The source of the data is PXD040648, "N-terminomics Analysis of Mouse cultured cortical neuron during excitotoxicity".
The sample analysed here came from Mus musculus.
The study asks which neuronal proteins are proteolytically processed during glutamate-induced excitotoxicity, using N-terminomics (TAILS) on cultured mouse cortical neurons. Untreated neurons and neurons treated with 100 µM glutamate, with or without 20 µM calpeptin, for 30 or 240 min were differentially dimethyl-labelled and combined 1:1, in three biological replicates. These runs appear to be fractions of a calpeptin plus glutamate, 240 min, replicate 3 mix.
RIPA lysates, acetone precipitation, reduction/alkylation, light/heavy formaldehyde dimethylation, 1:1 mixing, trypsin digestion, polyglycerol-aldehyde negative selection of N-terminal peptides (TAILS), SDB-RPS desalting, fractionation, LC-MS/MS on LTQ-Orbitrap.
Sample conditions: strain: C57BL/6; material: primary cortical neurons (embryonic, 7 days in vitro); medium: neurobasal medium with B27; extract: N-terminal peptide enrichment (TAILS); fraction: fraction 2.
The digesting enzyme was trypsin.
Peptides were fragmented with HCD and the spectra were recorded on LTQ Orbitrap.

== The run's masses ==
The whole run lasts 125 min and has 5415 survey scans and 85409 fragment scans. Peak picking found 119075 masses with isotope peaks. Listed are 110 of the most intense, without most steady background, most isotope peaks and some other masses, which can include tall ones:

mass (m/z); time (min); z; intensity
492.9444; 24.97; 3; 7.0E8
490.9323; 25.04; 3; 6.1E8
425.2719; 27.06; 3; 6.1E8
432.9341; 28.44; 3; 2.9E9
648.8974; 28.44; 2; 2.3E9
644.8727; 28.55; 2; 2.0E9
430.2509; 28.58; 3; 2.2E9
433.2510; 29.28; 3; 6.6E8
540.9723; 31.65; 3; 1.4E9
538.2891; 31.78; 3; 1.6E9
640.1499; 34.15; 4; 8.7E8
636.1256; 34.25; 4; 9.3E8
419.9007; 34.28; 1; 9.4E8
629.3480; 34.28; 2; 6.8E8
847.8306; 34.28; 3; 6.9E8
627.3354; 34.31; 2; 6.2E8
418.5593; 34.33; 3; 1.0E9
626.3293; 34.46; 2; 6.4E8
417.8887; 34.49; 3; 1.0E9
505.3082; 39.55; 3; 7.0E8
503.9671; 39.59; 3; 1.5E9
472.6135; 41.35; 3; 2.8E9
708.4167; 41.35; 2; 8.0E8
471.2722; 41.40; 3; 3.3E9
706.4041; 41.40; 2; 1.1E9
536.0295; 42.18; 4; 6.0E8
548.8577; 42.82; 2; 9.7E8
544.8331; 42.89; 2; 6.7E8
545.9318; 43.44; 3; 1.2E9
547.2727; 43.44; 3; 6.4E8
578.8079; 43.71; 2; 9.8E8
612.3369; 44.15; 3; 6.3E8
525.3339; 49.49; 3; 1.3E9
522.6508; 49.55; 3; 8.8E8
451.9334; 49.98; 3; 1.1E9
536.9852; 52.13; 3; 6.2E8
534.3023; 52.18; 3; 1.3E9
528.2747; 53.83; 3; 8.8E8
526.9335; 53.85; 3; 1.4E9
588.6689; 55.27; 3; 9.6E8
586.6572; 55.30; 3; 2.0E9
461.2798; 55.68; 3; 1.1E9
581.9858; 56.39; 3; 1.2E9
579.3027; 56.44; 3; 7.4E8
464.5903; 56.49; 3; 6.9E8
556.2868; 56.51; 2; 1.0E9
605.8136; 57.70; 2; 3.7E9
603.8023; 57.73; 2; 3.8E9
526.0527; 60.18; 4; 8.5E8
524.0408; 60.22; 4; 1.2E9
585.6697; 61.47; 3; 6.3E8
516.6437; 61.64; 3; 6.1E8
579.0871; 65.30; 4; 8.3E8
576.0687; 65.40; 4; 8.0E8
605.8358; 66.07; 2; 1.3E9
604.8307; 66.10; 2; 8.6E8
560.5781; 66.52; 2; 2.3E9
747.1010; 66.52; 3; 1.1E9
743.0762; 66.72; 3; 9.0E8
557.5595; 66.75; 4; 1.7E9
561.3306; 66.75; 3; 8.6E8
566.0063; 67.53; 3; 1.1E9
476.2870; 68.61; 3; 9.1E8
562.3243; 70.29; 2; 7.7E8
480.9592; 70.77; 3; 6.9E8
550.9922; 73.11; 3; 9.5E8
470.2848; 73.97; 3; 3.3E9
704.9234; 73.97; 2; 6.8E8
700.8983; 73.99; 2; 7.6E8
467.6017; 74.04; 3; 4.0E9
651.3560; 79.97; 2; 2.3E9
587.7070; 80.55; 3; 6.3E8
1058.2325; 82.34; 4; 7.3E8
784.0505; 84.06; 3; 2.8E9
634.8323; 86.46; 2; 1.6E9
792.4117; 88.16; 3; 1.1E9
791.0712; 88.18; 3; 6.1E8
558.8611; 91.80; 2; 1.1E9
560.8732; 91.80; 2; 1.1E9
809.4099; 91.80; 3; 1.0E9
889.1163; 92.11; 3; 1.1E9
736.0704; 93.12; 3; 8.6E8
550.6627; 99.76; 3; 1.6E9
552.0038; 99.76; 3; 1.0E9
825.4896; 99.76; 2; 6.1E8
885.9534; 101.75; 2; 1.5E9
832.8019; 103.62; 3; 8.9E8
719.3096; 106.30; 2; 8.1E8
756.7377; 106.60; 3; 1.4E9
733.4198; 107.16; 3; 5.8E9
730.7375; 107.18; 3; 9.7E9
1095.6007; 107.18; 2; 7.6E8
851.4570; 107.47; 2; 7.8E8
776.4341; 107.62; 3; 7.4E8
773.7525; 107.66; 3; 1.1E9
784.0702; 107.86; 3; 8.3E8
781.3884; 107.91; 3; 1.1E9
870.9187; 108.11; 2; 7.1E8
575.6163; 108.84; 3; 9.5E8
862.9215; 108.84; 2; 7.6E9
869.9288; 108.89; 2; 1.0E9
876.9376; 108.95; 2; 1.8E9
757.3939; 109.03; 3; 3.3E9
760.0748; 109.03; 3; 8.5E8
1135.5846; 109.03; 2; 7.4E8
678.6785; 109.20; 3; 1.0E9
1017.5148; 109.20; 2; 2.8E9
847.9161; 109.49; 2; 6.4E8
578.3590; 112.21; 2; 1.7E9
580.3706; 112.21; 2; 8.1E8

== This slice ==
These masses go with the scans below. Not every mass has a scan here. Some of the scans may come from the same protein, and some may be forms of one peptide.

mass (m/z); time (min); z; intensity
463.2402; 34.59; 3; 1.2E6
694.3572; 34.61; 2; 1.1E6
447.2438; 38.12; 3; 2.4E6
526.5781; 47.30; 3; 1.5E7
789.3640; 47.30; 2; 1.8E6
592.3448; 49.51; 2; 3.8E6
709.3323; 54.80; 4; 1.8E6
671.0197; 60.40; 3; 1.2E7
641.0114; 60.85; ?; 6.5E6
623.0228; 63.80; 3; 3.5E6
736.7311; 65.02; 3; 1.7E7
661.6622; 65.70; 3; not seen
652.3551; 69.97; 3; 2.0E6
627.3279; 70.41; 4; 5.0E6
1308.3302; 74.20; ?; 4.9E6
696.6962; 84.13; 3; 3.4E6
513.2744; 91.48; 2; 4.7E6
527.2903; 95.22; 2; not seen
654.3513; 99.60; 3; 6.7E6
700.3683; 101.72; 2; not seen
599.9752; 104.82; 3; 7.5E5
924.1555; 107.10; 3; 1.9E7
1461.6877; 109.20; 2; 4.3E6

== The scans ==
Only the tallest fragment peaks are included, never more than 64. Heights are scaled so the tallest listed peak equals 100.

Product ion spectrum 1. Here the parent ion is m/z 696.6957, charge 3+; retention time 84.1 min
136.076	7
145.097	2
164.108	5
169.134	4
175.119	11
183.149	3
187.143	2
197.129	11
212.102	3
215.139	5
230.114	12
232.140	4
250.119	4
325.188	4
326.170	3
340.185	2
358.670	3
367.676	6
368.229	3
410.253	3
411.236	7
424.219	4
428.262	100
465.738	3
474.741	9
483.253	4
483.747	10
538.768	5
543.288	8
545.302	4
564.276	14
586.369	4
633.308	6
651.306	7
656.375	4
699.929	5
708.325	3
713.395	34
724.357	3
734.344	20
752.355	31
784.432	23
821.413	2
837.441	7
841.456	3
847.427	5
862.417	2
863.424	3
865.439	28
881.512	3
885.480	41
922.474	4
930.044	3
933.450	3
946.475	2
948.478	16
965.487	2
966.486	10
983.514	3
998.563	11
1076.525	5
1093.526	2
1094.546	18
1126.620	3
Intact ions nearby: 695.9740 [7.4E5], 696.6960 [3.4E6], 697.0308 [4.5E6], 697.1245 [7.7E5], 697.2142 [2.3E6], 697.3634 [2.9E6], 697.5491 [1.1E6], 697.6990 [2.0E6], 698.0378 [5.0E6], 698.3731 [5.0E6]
Fragment annotation: -
Suggested sequence: no peptide assigned

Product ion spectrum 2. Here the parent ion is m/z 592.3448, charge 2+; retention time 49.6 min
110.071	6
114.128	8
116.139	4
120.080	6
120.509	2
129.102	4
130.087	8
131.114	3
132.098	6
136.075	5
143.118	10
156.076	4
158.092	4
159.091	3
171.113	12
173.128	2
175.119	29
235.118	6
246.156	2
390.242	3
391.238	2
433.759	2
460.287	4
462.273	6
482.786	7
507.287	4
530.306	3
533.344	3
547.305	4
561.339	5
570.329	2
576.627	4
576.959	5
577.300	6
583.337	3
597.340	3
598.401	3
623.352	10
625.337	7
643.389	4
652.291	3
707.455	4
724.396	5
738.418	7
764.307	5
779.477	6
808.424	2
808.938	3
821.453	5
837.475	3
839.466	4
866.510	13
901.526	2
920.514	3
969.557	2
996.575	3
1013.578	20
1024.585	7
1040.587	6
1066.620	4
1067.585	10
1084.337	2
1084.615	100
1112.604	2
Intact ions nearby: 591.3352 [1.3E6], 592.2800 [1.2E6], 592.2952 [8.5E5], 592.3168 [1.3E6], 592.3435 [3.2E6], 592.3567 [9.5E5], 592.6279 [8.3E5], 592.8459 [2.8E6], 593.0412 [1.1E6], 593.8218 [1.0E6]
Fragment annotation:
  175.119 y1
  246.156 y2
  460.287 y4
  623.352 y5
  779.477 y6
  390.242 y6++
  866.510 y7
  433.759 y7++
  1013.578 y8
  1084.615 y9
  171.113 b2
  561.339 b5
  724.396 b6
  158.092 y1-NH3
  1067.585 y9-NH3
  143.118 a2
  533.344 a5
  583.337 p-H2O++
  462.273 internal-AFSK[Dimethyl]
  120.080 imm(F)
  136.075 imm(Y)
Suggested sequence: [Dimethyl]-AAFSK[Dimethyl]YLTAR
Estimated probability: 90%

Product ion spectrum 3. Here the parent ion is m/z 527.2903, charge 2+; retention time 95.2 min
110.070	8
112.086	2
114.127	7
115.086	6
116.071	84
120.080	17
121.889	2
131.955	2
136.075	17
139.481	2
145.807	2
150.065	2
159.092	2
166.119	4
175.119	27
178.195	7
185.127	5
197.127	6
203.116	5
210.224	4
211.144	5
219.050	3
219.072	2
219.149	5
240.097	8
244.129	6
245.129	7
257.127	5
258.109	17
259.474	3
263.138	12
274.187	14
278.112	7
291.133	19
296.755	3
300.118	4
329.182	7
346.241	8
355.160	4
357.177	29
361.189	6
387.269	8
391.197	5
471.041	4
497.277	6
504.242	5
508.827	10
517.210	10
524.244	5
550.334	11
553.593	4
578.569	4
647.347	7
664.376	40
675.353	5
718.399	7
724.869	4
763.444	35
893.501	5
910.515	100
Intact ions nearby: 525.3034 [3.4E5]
Fragment annotation:
  175.119 y1
  274.187 y2
  387.269 y3
  550.334 y4
  664.376 y5
  763.444 y6
  910.515 y7
  291.133 b2
  504.242 b4
  647.347 y5-NH3
  116.071 a1
  263.138 a2
  278.112 internal-NY
  361.189 internal-FVN
  391.197 internal-NYL
  112.086 imm(R-NH3)
  120.080 imm(F)
  136.075 imm(Y)
Suggested sequence: [Dimethyl]-DFVNYLVR
Estimated probability: 90%

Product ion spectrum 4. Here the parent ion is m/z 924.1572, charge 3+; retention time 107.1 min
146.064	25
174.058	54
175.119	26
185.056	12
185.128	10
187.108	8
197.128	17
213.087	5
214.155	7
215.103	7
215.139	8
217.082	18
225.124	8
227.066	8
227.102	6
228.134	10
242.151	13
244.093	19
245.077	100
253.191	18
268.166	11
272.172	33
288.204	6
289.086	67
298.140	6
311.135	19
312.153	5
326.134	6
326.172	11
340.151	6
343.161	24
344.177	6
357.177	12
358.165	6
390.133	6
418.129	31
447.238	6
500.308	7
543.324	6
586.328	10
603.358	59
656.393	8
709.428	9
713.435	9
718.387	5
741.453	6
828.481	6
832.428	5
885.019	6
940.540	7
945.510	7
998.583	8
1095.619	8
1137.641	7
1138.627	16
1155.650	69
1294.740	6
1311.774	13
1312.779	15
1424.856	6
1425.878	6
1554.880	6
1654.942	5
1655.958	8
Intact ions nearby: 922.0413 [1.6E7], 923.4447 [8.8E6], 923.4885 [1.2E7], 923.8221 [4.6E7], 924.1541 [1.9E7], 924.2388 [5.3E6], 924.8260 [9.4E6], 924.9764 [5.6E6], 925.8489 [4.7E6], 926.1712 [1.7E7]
Fragment annotation:
  175.119 y1
  447.238 y4
  603.358 y5
  718.387 y6
  832.428 y7
  945.510 y8
  1155.650 y10
  1311.774 y11
  656.393 y11++
  1424.856 y12
  1654.942 y14
  586.328 y5-NH3
  1137.641 y10-H2O
  1138.627 y10-NH3
  1294.740 y11-NH3
  227.102 b2-CH4SO
  343.161 internal-QDV
  357.177 internal-LQD
  500.308 internal-TEIK[Dimethyl]
  709.428 internal-PLLNDK[Dimethyl]
  1312.779 y11 M+1
  1655.958 y14 M+1
Suggested sequence: [Dimethyl]-M[Oxidation]DELQDVQLTEIK[Dimethyl]PLLNDK[Dimethyl]NGTR
Estimated probability: 40%

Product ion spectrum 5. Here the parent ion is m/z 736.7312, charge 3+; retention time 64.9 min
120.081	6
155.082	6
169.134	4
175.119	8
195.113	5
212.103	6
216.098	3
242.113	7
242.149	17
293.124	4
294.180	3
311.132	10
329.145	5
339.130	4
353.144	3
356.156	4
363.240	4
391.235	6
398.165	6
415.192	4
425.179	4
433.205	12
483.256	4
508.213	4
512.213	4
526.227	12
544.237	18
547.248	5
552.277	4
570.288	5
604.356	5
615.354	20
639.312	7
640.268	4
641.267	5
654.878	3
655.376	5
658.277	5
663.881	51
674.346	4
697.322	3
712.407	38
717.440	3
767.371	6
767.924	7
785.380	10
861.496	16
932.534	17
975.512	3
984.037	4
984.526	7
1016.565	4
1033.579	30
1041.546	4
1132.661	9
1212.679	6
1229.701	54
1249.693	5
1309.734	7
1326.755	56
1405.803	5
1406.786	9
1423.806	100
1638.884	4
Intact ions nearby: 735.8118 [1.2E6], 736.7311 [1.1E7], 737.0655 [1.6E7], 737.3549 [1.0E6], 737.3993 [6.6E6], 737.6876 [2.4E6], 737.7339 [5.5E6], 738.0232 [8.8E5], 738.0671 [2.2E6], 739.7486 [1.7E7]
Fragment annotation:
  175.119 y1
  604.356 y4
  717.440 y5
  861.496 y7
  932.534 y8
  1033.579 y9
  1229.701 y11
  615.354 y11++
  1326.755 y12
  663.881 y12++
  1423.806 y13
  712.407 y13++
  1638.884 y15
  242.149 b2
  483.256 b5
  570.288 b6
  785.380 b8
  1212.679 y11-NH3
  1309.734 y12-NH3
  654.878 y12-H2O++
  1405.803 y13-H2O
  1406.786 y13-NH3
  767.924 y14-NH3++
  975.512 y19-NH3++
  552.277 b6-H2O
  639.312 b7-H2O
  767.371 b8-H2O
  155.082 internal-PG
  195.113 internal-PP
  212.103 internal-NP
  216.098 internal-SQ
  242.113 internal-PGS
  294.180 internal-PPV
  329.145 internal-PGSS
  356.156 internal-NPGS
  391.235 internal-PPPV
  544.237 internal-PGSSSQ
  655.376 y12-H2O++ M+1
Suggested sequence: [Dimethyl]-VNPGSSSQPPPVTAGSLSWK[Dimethyl]R
Estimated probability: 90%

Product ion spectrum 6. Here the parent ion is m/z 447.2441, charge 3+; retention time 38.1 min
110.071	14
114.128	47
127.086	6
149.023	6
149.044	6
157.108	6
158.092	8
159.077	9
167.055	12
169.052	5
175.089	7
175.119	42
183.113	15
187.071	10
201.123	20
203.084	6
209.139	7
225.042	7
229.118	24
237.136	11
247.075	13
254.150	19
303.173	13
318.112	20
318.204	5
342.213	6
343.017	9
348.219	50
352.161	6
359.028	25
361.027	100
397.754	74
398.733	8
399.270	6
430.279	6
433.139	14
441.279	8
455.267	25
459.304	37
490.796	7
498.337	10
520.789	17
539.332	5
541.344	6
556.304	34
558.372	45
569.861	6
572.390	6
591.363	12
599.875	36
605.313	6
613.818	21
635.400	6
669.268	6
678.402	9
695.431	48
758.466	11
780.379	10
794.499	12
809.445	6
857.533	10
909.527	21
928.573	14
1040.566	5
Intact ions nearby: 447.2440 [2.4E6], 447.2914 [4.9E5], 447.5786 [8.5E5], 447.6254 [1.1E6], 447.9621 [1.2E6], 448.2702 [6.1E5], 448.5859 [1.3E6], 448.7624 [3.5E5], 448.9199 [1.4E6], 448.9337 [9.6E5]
Fragment annotation:
  175.119 y1
  459.304 y4
  558.372 y5
  695.431 y6
  348.219 y6++
  794.499 y7
  397.754 y7++
  909.527 y8
  455.267 y8++
  1040.566 y9
  520.789 y9++
  556.304 y10++
  613.818 y11++
  229.118 b2
  157.108 y1-H2O
  158.092 y1-NH3
  541.344 y5-NH3
  678.402 y6-NH3
  201.123 a2
  159.077 internal-DA-CO
  175.089 internal-AM-CO
  187.071 internal-DA
  203.084 internal-AM
  209.139 internal-VH-CO
  237.136 internal-VH
  247.075 internal-MD
  318.112 internal-DAM
  352.161 internal-DVH
  433.139 internal-DAMD
  110.071 imm(H)
Suggested sequence: IDAMDVHVK[Dimethyl]AGR
Estimated probability: 90%

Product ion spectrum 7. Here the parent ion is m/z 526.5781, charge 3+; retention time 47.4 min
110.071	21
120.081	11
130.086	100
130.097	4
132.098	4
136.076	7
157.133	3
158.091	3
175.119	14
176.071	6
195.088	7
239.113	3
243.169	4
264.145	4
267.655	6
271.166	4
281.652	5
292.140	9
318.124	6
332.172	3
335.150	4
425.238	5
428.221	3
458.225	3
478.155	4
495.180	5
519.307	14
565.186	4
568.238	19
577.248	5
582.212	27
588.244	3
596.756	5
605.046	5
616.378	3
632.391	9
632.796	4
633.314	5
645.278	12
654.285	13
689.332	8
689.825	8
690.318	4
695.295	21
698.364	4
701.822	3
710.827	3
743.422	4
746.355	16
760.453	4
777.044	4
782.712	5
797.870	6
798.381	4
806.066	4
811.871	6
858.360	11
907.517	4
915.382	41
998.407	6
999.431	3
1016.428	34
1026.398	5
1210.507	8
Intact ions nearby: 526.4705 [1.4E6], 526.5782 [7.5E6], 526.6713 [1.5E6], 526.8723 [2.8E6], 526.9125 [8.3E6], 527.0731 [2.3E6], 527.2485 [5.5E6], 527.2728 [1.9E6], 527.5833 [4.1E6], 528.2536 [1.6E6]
Fragment annotation:
  175.119 y1
  335.150 y2
  495.180 y3
  582.212 y4
  695.295 y5
  858.360 y6
  915.382 y7
  1016.428 y8
  577.248 y9++
  1210.507 y10
  654.285 y11++
  710.827 y12++
  271.166 b2
  425.238 b4
  281.652 b5++
  158.091 y1-NH3
  318.124 y2-NH3
  478.155 y3-NH3
  565.186 y4-NH3
  568.238 y9-H2O++
  596.756 y10-H2O++
  645.278 y11-H2O++
  701.822 y12-H2O++
  130.086 a1
  243.169 a2
  195.088 internal-GH
  239.113 internal-HT
  292.140 internal-PGH
  110.071 imm(H)
  136.076 imm(Y)
Suggested sequence: [Dimethyl]-ELPGHTGYLSC[Carbamidomethyl]C[Carbamidomethyl]R
Estimated probability: 90%

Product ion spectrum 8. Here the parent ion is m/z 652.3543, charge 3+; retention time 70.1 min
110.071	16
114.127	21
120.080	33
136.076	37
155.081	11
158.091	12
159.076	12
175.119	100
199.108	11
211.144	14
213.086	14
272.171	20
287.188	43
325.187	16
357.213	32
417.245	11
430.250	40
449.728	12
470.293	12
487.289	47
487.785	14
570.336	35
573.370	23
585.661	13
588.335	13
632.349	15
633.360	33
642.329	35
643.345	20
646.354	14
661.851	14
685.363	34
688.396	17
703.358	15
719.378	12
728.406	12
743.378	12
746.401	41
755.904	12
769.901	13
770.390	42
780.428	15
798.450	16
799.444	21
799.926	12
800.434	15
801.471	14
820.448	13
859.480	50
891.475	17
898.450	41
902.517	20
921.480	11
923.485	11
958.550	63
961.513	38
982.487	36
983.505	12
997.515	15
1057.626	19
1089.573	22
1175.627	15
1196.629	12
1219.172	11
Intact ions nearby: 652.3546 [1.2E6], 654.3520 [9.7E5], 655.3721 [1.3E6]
Fragment annotation:
  175.119 y1
  417.245 y3
  573.370 y4
  287.188 y4++
  688.396 y5
  801.471 y6
  902.517 y7
  487.289 y8++
  1175.627 y10
  661.851 y11++
  743.378 y12++
  799.926 y13++
  585.661 y14+++
  357.213 b3
  470.293 b4
  633.360 b5
  780.428 b6
  982.487 b8
  769.901 b13++
  158.091 y1-NH3
  646.354 p-H2O+++
  120.080 imm(F)
  136.076 imm(Y)
  800.434 y13++ M+1
Suggested sequence: AEK[Dimethyl]LYFSDATLDK[Dimethyl]IER
Estimated probability: 85%

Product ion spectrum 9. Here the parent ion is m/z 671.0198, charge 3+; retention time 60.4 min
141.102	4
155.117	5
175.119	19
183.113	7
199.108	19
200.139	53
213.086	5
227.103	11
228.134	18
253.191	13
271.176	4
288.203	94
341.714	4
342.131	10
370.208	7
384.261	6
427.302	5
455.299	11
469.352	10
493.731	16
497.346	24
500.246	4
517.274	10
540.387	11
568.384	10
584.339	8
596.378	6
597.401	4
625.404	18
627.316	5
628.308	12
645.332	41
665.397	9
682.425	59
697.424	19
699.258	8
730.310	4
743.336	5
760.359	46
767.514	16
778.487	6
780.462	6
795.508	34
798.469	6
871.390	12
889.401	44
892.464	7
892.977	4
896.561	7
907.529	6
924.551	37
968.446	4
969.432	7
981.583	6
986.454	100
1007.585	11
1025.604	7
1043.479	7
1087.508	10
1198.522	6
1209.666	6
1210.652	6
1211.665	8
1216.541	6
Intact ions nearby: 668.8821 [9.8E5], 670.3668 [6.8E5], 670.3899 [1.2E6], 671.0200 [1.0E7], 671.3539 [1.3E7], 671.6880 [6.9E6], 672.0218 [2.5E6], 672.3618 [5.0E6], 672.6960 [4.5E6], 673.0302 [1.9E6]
Fragment annotation:
  175.119 y1
  288.203 y2
  517.274 y4
  645.332 y5
  760.359 y6
  889.401 y7
  986.454 y8
  493.731 y8++
  1087.508 y9
  1216.541 y10
  892.464 y15++
  228.134 b2
  497.346 b4
  625.404 b5
  682.425 b6
  341.714 b6++
  795.508 b7
  924.551 b8
  1025.604 b9
  271.176 y2-NH3
  500.246 y4-NH3
  627.316 y5-H2O
  628.308 y5-NH3
  743.336 y6-NH3
  871.390 y7-H2O
  968.446 y8-H2O
  969.432 y8-NH3
  665.397 b6-NH3
  778.487 b7-NH3
  907.529 b8-NH3
  1007.585 b9-H2O
  200.139 a2
  469.352 a4
  767.514 a7
  896.561 a8
  199.108 internal-TP
  227.103 internal-PE
  342.131 internal-PED
  455.299 internal-LK[Dimethyl]QG
  699.258 internal-PEDQND
Suggested sequence: NILK[Dimethyl]QGIETPEDQNDLR
Estimated probability: 85%

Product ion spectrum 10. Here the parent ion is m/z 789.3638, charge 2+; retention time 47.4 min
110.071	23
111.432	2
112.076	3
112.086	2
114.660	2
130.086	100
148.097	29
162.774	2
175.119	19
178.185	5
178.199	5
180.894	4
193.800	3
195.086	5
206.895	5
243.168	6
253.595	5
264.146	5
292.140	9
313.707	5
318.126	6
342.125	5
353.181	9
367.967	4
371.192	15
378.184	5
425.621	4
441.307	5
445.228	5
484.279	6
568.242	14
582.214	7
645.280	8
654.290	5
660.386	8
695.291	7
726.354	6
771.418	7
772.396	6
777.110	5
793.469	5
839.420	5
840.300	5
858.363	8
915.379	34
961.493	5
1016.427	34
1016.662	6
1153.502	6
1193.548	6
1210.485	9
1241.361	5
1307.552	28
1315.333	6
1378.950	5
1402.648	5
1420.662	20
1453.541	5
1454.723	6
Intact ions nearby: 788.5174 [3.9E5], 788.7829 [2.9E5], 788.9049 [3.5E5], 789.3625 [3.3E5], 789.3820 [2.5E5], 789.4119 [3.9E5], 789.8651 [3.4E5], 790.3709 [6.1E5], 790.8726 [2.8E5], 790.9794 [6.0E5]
The same neutral mass as scan 7, in a different charge state and at about the same time. Recurring here: scan 7's y1, y4, y5, y6, y7, y8 and y11++.
Fragment annotation:
  175.119 y1
  582.214 y4
  695.291 y5
  858.363 y6
  915.379 y7
  1016.427 y8
  1153.502 y9
  1307.552 y11
  654.290 y11++
  1420.662 y12
  318.126 y2-NH3
  568.242 y9-H2O++
  645.280 y11-H2O++
  1402.648 y12-H2O
  130.086 a1
  243.168 a2
  195.086 internal-GH
  292.140 internal-PGH
  110.071 imm(H)
  112.086 imm(R-NH3)
Suggested sequence: [Dimethyl]-ELPGHTGYLSC[Carbamidomethyl]C[Carbamidomethyl]R
Estimated probability: 90%

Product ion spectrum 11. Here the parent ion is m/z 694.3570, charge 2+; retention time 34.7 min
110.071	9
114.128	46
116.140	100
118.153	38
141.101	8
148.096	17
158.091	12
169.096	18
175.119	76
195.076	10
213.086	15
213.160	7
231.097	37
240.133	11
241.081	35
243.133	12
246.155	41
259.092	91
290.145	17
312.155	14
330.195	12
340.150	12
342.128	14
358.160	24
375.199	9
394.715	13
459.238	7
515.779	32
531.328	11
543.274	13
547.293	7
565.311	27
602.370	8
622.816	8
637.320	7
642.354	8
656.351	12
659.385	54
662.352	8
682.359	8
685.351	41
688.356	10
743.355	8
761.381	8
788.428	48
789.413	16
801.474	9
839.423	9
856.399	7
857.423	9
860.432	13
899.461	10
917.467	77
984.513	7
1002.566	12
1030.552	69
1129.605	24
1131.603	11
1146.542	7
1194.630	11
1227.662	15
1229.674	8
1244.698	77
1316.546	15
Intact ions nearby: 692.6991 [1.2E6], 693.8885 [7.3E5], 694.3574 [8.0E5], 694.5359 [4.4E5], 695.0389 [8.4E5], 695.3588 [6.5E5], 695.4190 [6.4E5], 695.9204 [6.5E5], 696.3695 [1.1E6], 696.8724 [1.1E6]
Fragment annotation:
  175.119 y1
  246.155 y2
  375.199 y3
  531.328 y4
  602.370 y5
  659.385 y6
  330.195 y6++
  788.428 y7
  394.715 y7++
  917.467 y8
  459.238 y8++
  1030.552 y9
  515.779 y9++
  1129.605 y10
  565.311 y10++
  259.092 b2
  358.160 b3
  158.091 y1-NH3
  642.354 y6-NH3
  899.461 y8-H2O
  241.081 b2-H2O
  340.150 b3-H2O
  231.097 a2
  685.351 p-H2O++
  213.160 internal-VL
  243.133 internal-LE
Suggested sequence: EEVLEEGAK[Dimethyl]EAR
Estimated probability: 90%

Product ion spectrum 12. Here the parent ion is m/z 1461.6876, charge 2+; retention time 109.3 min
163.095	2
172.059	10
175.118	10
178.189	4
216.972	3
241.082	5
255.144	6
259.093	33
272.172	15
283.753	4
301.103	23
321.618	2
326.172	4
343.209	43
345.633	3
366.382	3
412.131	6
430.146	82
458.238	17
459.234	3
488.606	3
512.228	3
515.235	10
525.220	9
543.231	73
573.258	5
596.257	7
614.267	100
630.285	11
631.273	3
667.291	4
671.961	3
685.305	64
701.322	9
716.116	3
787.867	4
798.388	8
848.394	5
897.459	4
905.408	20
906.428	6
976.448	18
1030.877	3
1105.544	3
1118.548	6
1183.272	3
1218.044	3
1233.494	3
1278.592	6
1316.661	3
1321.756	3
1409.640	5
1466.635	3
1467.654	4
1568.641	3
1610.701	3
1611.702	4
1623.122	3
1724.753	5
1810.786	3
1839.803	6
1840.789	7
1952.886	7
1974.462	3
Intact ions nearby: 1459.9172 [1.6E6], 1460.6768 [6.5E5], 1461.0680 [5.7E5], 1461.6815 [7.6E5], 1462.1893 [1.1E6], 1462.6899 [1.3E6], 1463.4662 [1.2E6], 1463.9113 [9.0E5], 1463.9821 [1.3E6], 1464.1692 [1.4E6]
Fragment annotation:
  175.118 y1
  272.172 y2
  343.209 y3
  458.238 y4
  573.258 y5
  630.285 y6
  1118.548 y11
  1278.592 y12
  1409.640 y13
  1466.635 y14
  1610.701 y16
  1724.753 y17
  1839.803 y18
  701.322 b6
  255.144 y2-NH3
  1611.702 y16 M+1
Suggested sequence: [Dimethyl]-VDDELTALVVDNGSGMC[Carbamidomethyl]K[Dimethyl]AGFGGDDAPR
Estimated probability: 90%

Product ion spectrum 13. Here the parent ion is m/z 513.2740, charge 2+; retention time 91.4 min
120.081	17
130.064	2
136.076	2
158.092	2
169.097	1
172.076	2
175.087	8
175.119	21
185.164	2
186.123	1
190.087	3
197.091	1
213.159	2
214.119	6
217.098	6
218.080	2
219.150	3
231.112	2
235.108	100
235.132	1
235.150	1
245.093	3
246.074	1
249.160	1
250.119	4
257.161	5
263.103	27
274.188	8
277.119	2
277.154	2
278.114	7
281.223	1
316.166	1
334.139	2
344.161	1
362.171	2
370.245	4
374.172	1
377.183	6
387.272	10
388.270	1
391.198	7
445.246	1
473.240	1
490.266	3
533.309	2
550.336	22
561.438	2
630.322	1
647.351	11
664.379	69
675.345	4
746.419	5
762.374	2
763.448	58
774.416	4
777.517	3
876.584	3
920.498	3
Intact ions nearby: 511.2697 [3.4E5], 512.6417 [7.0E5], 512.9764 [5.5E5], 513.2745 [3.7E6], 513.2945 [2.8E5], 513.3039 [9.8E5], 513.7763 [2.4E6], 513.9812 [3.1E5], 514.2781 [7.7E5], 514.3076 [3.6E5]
Relative to scan 3, the neutral mass is about 28.03 Da lighter. The peaks in common include that scan's y1, y2, y3, y4, y5 and y6. Shifted by that mass: that scan's b2 to 263.103.
Fragment annotation:
  175.119 y1
  274.188 y2
  387.272 y3
  550.336 y4
  664.379 y5
  763.448 y6
  263.103 b2
  362.171 b3
  158.092 y1-NH3
  257.161 y2-NH3
  370.245 y3-NH3
  533.309 y4-NH3
  647.351 y5-NH3
  746.419 y6-NH3
  245.093 b2-H2O
  344.161 b3-H2O
  235.108 a2
  185.164 internal-LV-CO
  186.123 internal-VN-CO
  213.159 internal-LV
  214.119 internal-VN
  249.160 internal-YL-CO
  250.119 internal-NY-CO
  277.154 internal-YL
  278.114 internal-NY
  377.183 internal-VNY
  391.198 internal-NYL
  490.266 internal-VNYL
  120.081 imm(F)
  136.076 imm(Y)
Suggested sequence: DFVNYLVR
Estimated probability: 99%

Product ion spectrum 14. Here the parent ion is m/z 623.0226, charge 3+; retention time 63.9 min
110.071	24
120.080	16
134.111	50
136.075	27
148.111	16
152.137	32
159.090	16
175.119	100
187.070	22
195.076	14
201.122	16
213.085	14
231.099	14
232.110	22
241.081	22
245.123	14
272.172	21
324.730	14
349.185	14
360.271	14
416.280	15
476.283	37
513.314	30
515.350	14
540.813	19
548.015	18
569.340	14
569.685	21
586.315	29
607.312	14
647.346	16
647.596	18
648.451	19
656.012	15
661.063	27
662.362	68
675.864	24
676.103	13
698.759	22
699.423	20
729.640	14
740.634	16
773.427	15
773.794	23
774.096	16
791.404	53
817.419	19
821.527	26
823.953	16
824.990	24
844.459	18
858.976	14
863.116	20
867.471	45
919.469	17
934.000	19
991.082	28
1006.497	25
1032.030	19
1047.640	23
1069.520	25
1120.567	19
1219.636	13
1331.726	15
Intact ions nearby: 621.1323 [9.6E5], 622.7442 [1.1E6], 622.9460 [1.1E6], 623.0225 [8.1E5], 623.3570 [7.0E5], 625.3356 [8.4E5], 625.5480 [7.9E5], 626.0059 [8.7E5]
Fragment annotation:
  175.119 y1
  476.283 y4
  662.362 y5
  791.404 y6
  919.469 y7
  1006.497 y8
  867.471 y15++
  134.111 b1
  648.451 b6
  324.730 b6++
  245.123 y2-NH3
  416.280 internal-SPK[Dimethyl:2H(4)]A
  159.090 imm(W)
Suggested sequence: [Dimethyl:2H(4)]-TSPK[Dimethyl:2H(4)]AVVNSQEWTLSR
Estimated probability: 90%

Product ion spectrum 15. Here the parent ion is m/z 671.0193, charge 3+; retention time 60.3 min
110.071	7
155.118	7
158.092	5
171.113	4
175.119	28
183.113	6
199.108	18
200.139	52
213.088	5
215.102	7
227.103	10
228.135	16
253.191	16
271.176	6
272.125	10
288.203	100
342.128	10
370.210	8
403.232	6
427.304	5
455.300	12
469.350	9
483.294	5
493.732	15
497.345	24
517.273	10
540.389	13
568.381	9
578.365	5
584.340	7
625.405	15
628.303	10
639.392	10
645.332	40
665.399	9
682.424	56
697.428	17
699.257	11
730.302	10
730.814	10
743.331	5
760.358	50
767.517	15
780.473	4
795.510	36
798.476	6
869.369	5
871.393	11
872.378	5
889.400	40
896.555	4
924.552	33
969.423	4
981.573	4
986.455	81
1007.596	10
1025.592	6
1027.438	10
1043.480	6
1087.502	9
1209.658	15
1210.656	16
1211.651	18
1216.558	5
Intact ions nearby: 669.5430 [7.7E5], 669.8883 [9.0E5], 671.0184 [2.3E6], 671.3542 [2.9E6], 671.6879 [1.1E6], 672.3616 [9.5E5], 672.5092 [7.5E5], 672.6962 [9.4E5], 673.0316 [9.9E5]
The same precursor as scan 9 and at about the same time. Shared peaks include that scan's y2, y4, y5, y6, y7, y8, y8++ and y9.
Fragment annotation:
  175.119 y1
  288.203 y2
  403.232 y3
  517.273 y4
  645.332 y5
  760.358 y6
  889.400 y7
  986.455 y8
  493.732 y8++
  1087.502 y9
  228.135 b2
  497.345 b4
  625.405 b5
  682.424 b6
  795.510 b7
  924.552 b8
  1025.592 b9
  158.092 y1-NH3
  271.176 y2-NH3
  628.303 y5-NH3
  743.331 y6-NH3
  871.393 y7-H2O
  872.378 y7-NH3
  969.423 y8-NH3
  665.399 b6-NH3
  1007.596 b9-H2O
  200.139 a2
  469.350 a4
  767.517 a7
  896.555 a8
  171.113 internal-GI
  199.108 internal-TP
  227.103 internal-PE
  342.128 internal-PED
  455.300 internal-LK[Dimethyl]QG
  699.257 internal-PEDQND
Suggested sequence: NILK[Dimethyl]QGIETPEDQNDLR
Estimated probability: 85%

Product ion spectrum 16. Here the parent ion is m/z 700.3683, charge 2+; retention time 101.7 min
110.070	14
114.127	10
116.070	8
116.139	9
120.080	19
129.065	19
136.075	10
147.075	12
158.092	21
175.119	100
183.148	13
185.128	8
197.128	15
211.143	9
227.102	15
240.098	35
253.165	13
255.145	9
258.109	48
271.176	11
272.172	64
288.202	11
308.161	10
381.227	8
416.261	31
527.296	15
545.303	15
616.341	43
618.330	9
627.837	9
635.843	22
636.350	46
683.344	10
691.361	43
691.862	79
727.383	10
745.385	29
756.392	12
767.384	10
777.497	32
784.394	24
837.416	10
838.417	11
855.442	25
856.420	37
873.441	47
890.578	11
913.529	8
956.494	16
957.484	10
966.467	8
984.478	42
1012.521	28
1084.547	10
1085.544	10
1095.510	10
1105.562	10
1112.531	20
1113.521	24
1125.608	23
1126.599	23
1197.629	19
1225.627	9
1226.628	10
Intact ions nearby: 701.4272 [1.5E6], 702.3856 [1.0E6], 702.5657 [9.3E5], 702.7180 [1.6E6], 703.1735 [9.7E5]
Fragment annotation:
  175.119 y1
  288.202 y2
  416.261 y3
  545.303 y4
  616.341 y5
  745.385 y6
  873.441 y7
  635.843 y10++
  258.109 b2
  527.296 b4
  784.394 b6
  855.442 b7
  984.478 b8
  1112.531 b9
  1225.627 b10
  158.092 y1-NH3
  271.176 y2-NH3
  727.383 y6-H2O
  856.420 y7-NH3
  1012.521 y8-NH3
  1125.608 y9-NH3
  240.098 b2-H2O
  837.416 b7-H2O
  838.417 b7-NH3
  966.467 b8-H2O
  1095.510 b9-NH3
  1197.629 a10
  691.361 p-H2O++
  691.862 p-NH3++
  1226.628 b10 M+1
Suggested sequence: EQLRQEAEQLR
Estimated probability: 99%

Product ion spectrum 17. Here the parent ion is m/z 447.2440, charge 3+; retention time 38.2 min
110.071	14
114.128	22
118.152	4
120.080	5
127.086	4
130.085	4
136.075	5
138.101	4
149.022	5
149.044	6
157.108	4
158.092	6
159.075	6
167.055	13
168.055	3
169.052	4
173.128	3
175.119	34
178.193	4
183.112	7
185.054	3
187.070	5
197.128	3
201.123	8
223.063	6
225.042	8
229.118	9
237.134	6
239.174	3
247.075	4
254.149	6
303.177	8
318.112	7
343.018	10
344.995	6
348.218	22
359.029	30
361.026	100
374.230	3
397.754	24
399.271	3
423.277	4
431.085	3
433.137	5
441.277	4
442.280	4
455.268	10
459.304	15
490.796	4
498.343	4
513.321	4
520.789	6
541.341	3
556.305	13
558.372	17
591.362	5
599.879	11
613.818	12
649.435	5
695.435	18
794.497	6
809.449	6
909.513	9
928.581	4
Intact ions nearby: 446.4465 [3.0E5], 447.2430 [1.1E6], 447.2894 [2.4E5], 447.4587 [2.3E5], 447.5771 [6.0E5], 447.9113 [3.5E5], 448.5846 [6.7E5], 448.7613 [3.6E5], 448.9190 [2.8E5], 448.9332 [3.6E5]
The same precursor as scan 6 and at about the same time. The peaks in common include scan 6's y6, y6++, y7, y7++, y8++, y9++, y10++ and y11++.
Fragment annotation:
  175.119 y1
  303.177 y3
  459.304 y4
  558.372 y5
  695.435 y6
  348.218 y6++
  794.497 y7
  397.754 y7++
  455.268 y8++
  520.789 y9++
  556.305 y10++
  613.818 y11++
  229.118 b2
  157.108 y1-H2O
  158.092 y1-NH3
  442.280 y4-NH3
  541.341 y5-NH3
  201.123 a2
  318.112 internal-DAM
  433.137 internal-DAMD
  110.071 imm(H)
Suggested sequence: IDAMDVHVK[Dimethyl]AGR
Estimated probability: 90%

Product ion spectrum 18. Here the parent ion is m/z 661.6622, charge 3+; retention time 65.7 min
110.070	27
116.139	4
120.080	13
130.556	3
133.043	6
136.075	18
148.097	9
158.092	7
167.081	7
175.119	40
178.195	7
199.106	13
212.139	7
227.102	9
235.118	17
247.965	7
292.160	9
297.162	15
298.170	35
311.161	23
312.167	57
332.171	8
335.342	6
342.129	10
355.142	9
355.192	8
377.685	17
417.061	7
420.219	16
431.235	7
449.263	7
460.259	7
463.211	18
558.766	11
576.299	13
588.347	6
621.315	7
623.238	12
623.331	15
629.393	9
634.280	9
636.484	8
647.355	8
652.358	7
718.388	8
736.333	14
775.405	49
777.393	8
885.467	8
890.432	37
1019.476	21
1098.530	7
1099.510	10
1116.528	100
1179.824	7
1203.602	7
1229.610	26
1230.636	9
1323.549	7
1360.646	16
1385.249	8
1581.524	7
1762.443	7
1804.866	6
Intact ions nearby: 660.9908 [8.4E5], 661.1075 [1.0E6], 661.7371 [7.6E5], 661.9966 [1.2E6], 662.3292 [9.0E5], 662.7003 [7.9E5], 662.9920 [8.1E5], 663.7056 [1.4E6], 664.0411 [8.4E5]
Fragment annotation:
  175.119 y1
  420.219 y4
  718.388 y7
  775.405 y8
  890.432 y9
  1019.476 y10
  1116.528 y11
  558.766 y11++
  1229.610 y12
  1360.646 y13
  292.160 b2
  623.331 b5
  312.167 b5++
  377.685 b6++
  158.092 y1-NH3
  1099.510 y11-NH3
  199.106 internal-PE-CO
  227.102 internal-PE
  235.118 internal-PH
  332.171 internal-PPH
  342.129 internal-PED
  355.142 internal-C[Carbamidomethyl]PP
  463.211 internal-PPHM
  576.299 internal-PPHML
  110.070 imm(H)
  133.043 imm(C(cam))
Suggested sequence: [Dimethyl:2H(4)]-VC[Carbamidomethyl]PPHMLPEDGANLSSAR
Estimated probability: 90%

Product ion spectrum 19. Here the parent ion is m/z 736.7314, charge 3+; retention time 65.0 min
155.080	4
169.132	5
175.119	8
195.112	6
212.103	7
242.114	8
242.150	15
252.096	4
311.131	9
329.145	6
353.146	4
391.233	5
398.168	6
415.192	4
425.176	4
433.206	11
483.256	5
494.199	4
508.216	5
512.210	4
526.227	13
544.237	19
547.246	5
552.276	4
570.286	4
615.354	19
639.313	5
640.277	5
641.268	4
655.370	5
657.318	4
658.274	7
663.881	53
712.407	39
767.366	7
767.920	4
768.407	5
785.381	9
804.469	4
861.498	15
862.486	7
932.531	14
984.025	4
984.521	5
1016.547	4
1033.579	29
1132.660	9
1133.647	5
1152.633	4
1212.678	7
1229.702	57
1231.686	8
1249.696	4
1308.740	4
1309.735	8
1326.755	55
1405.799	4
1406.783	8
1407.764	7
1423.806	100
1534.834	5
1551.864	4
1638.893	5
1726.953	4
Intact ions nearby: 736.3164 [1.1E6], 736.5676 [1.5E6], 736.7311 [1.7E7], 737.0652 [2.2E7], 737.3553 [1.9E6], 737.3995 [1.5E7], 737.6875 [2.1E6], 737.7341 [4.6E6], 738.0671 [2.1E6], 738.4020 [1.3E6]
The same precursor as scan 5 and at about the same time. The peaks in common include that scan's y9, y11, y11++, y12, y12++, y13, y13++ and y15.
Fragment annotation:
  175.119 y1
  804.469 y6
  861.498 y7
  932.531 y8
  1033.579 y9
  1229.702 y11
  615.354 y11++
  1326.755 y12
  663.881 y12++
  1423.806 y13
  712.407 y13++
  1551.864 y14
  1638.893 y15
  984.025 y19++
  242.150 b2
  483.256 b5
  570.286 b6
  657.318 b7
  785.381 b8
  1016.547 y9-NH3
  1212.678 y11-NH3
  1308.740 y12-H2O
  1309.735 y12-NH3
  655.370 y12-NH3++
  1405.799 y13-H2O
  1406.783 y13-NH3
  1534.834 y14-NH3
  767.920 y14-NH3++
  552.276 b6-H2O
  639.313 b7-H2O
  767.366 b8-H2O
  155.080 internal-PG
  195.112 internal-PP
  212.103 internal-NP
  242.114 internal-PGS
  329.145 internal-PGSS
  391.233 internal-PPPV
  544.237 internal-PGSSSQ
  984.521 y19++ M+1
Suggested sequence: [Dimethyl]-VNPGSSSQPPPVTAGSLSWK[Dimethyl]R
Estimated probability: 90%

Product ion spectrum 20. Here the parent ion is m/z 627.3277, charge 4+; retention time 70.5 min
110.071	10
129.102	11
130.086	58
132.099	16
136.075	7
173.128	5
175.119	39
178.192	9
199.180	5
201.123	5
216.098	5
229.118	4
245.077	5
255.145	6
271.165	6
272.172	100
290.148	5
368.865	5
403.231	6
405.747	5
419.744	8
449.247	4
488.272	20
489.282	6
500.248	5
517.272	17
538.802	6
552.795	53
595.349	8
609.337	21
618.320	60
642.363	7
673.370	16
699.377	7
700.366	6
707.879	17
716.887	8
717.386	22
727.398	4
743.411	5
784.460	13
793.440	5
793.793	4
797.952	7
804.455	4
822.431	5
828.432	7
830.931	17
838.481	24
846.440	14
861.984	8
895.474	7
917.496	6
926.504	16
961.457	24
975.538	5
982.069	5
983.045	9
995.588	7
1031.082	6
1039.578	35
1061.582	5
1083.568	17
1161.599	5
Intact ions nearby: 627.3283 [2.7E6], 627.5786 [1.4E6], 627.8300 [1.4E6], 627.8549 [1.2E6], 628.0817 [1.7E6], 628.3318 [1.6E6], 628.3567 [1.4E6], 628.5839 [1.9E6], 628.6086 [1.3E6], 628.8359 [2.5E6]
Fragment annotation:
  175.119 y1
  290.148 y2
  403.231 y3
  517.272 y4
  618.320 y5
  717.386 y6
  846.440 y7
  961.457 y8
  642.363 b5
  838.481 b7
  419.744 b7++
  975.538 b8
  488.272 b8++
  552.795 b9++
  368.865 b9+++
  609.337 b10++
  673.370 b11++
  449.247 b11+++
  716.887 b12++
  830.931 b14++
  895.474 b15++
  500.248 y4-NH3
  699.377 y6-H2O
  700.366 y6-NH3
  828.432 y7-H2O
  707.879 b12-H2O++
  822.431 b14-NH3++
  129.102 a1
  173.128 internal-SL-CO
  201.123 internal-SL
  216.098 internal-QS
  229.118 internal-LD
  245.077 internal-DE
  110.071 imm(H)
Suggested sequence: [Dimethyl]-QQK[Dimethyl]SNPVHEIQSLDEVTNLDR
Estimated probability: 90%

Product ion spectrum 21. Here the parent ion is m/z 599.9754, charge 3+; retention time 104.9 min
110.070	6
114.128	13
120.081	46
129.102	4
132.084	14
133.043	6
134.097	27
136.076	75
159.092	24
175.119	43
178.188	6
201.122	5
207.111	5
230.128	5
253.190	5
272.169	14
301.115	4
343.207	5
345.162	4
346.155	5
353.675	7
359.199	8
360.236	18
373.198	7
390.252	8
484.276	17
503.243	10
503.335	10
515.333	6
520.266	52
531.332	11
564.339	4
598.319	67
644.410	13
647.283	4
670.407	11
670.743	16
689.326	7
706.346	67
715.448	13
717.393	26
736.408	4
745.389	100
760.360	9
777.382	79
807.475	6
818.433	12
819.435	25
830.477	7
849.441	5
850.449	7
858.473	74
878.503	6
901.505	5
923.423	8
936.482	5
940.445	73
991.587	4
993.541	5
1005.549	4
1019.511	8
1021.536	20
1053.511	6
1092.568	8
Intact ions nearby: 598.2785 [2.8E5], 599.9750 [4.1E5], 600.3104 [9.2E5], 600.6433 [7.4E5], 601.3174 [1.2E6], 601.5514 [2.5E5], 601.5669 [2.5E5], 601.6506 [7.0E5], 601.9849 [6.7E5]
Fragment annotation: -
Suggested sequence: no confident match

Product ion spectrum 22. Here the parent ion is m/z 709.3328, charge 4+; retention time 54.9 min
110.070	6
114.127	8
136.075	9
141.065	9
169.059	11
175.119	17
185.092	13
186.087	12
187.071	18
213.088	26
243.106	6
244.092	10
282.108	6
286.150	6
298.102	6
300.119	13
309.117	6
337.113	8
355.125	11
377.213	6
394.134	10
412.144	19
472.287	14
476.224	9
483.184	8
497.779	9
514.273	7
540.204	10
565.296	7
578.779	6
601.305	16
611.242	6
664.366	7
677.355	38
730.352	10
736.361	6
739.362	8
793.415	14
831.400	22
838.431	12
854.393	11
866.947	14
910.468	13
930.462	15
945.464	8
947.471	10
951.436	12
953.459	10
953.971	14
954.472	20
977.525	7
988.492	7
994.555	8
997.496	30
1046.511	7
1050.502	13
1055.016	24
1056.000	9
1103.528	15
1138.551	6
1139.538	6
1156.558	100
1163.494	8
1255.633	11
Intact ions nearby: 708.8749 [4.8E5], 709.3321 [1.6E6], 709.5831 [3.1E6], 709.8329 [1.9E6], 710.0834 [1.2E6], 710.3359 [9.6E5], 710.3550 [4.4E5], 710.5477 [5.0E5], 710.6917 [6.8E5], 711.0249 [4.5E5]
Fragment annotation:
  175.119 y1
  377.213 y3
  514.273 y4
  601.305 y5
  730.352 y6
  831.400 y7
  930.462 y8
  1156.558 y10
  578.779 y10++
  1255.633 y11
  793.415 y14++
  866.947 y15++
  910.468 y16++
  953.971 y17++
  997.496 y18++
  1055.016 y19++
  1103.528 y20++
  187.071 b2
  1138.551 y10-H2O
  1139.538 y10-NH3
  945.464 y17-NH3++
  988.492 y18-H2O++
  1046.511 y19-NH3++
  169.059 b2-H2O
  298.102 b3-H2O
  355.125 b4-H2O
  412.144 b5-H2O
  483.184 b6-H2O
  540.204 b7-H2O
  611.242 b8-H2O
  185.092 internal-PD-CO
  186.087 internal-GGA
  213.088 internal-PD
  244.092 internal-GEG
  282.108 internal-PDS-H2O
  300.119 internal-PDS
  110.070 imm(H)
  954.472 y17++ M+1
Suggested sequence: EGEGGAGAPDSSSFSSK[Dimethyl]VPEVTESHTTR
Estimated probability: 85%

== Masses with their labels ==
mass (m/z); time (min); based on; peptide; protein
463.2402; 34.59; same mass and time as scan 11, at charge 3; EEVLEEGAK[Dimethyl]EAR; Map1a
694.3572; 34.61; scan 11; EEVLEEGAK[Dimethyl]EAR; Map1a
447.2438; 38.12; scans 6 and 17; IDAMDVHVK[Dimethyl]AGR; Lrp1
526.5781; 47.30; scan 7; [Dimethyl]-ELPGHTGYLSC[Carbamidomethyl]C[Carbamidomethyl]R; Gnb2 (or a close relative)
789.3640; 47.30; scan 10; [Dimethyl]-ELPGHTGYLSC[Carbamidomethyl]C[Carbamidomethyl]R; Gnb2 (or a close relative)
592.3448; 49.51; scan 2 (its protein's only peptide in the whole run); [Dimethyl]-AAFSK[Dimethyl]YLTAR; Abcd3 (rests on one peptide)
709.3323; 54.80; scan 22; EGEGGAGAPDSSSFSSK[Dimethyl]VPEVTESHTTR; Map1a
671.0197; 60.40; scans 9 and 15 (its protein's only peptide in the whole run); NILK[Dimethyl]QGIETPEDQNDLR; Sf1 (rests on one peptide)
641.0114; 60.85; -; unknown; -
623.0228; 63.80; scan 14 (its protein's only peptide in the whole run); [Dimethyl:2H(4)]-TSPK[Dimethyl:2H(4)]AVVNSQEWTLSR; Agap2 (rests on one peptide)
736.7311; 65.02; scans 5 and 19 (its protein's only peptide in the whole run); [Dimethyl]-VNPGSSSQPPPVTAGSLSWK[Dimethyl]R; Lmo4 (rests on one peptide)
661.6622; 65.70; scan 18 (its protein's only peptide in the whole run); [Dimethyl:2H(4)]-VC[Carbamidomethyl]PPHMLPEDGANLSSAR; Mff (rests on one peptide)
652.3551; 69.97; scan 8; AEK[Dimethyl]LYFSDATLDK[Dimethyl]IER; Lrp1
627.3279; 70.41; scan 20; [Dimethyl]-QQK[Dimethyl]SNPVHEIQSLDEVTNLDR; Erp44
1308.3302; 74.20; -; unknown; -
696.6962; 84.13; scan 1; unknown; -
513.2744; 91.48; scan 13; DFVNYLVR; Dhx9
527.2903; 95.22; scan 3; [Dimethyl]-DFVNYLVR; Dhx9
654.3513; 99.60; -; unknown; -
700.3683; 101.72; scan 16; EQLRQEAEQLR; Gnb2 (or a close relative)
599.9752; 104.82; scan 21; unknown; -
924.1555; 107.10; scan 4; [Dimethyl]-M[Oxidation]DELQDVQLTEIK[Dimethyl]PLLNDK[Dimethyl]NGTR (only a guess); Ndrg3, if the peptide is right
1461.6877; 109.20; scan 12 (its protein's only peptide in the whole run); [Dimethyl]-VDDELTALVVDNGSGMC[Carbamidomethyl]K[Dimethyl]AGFGGDDAPR; Actbl2 (rests on one peptide)

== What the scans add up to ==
- Scans 6, 8 and 17: 2 peptides of Prolow-density lipoprotein receptor-related protein 1 (Lrp1, Q91ZX7). These scans cover residues 2389-2404 and 3903-3914 of its 4545 residues.
- Scans 7, 10 and 16: 2 peptides of Guanine nucleotide-binding protein G(I)/G(S)/G(T) subunit beta-2 (Gnb2, P62880). These scans cover residues 5-15 and 138-150 of its 340 residues. Each could also come from a close relative.
- Scans 11 and 22: 2 peptides of Microtubule-associated protein 1A (Map1a, Q9QYR6). These scans cover residues 338-349 and 1888-1915 of its 2776 residues.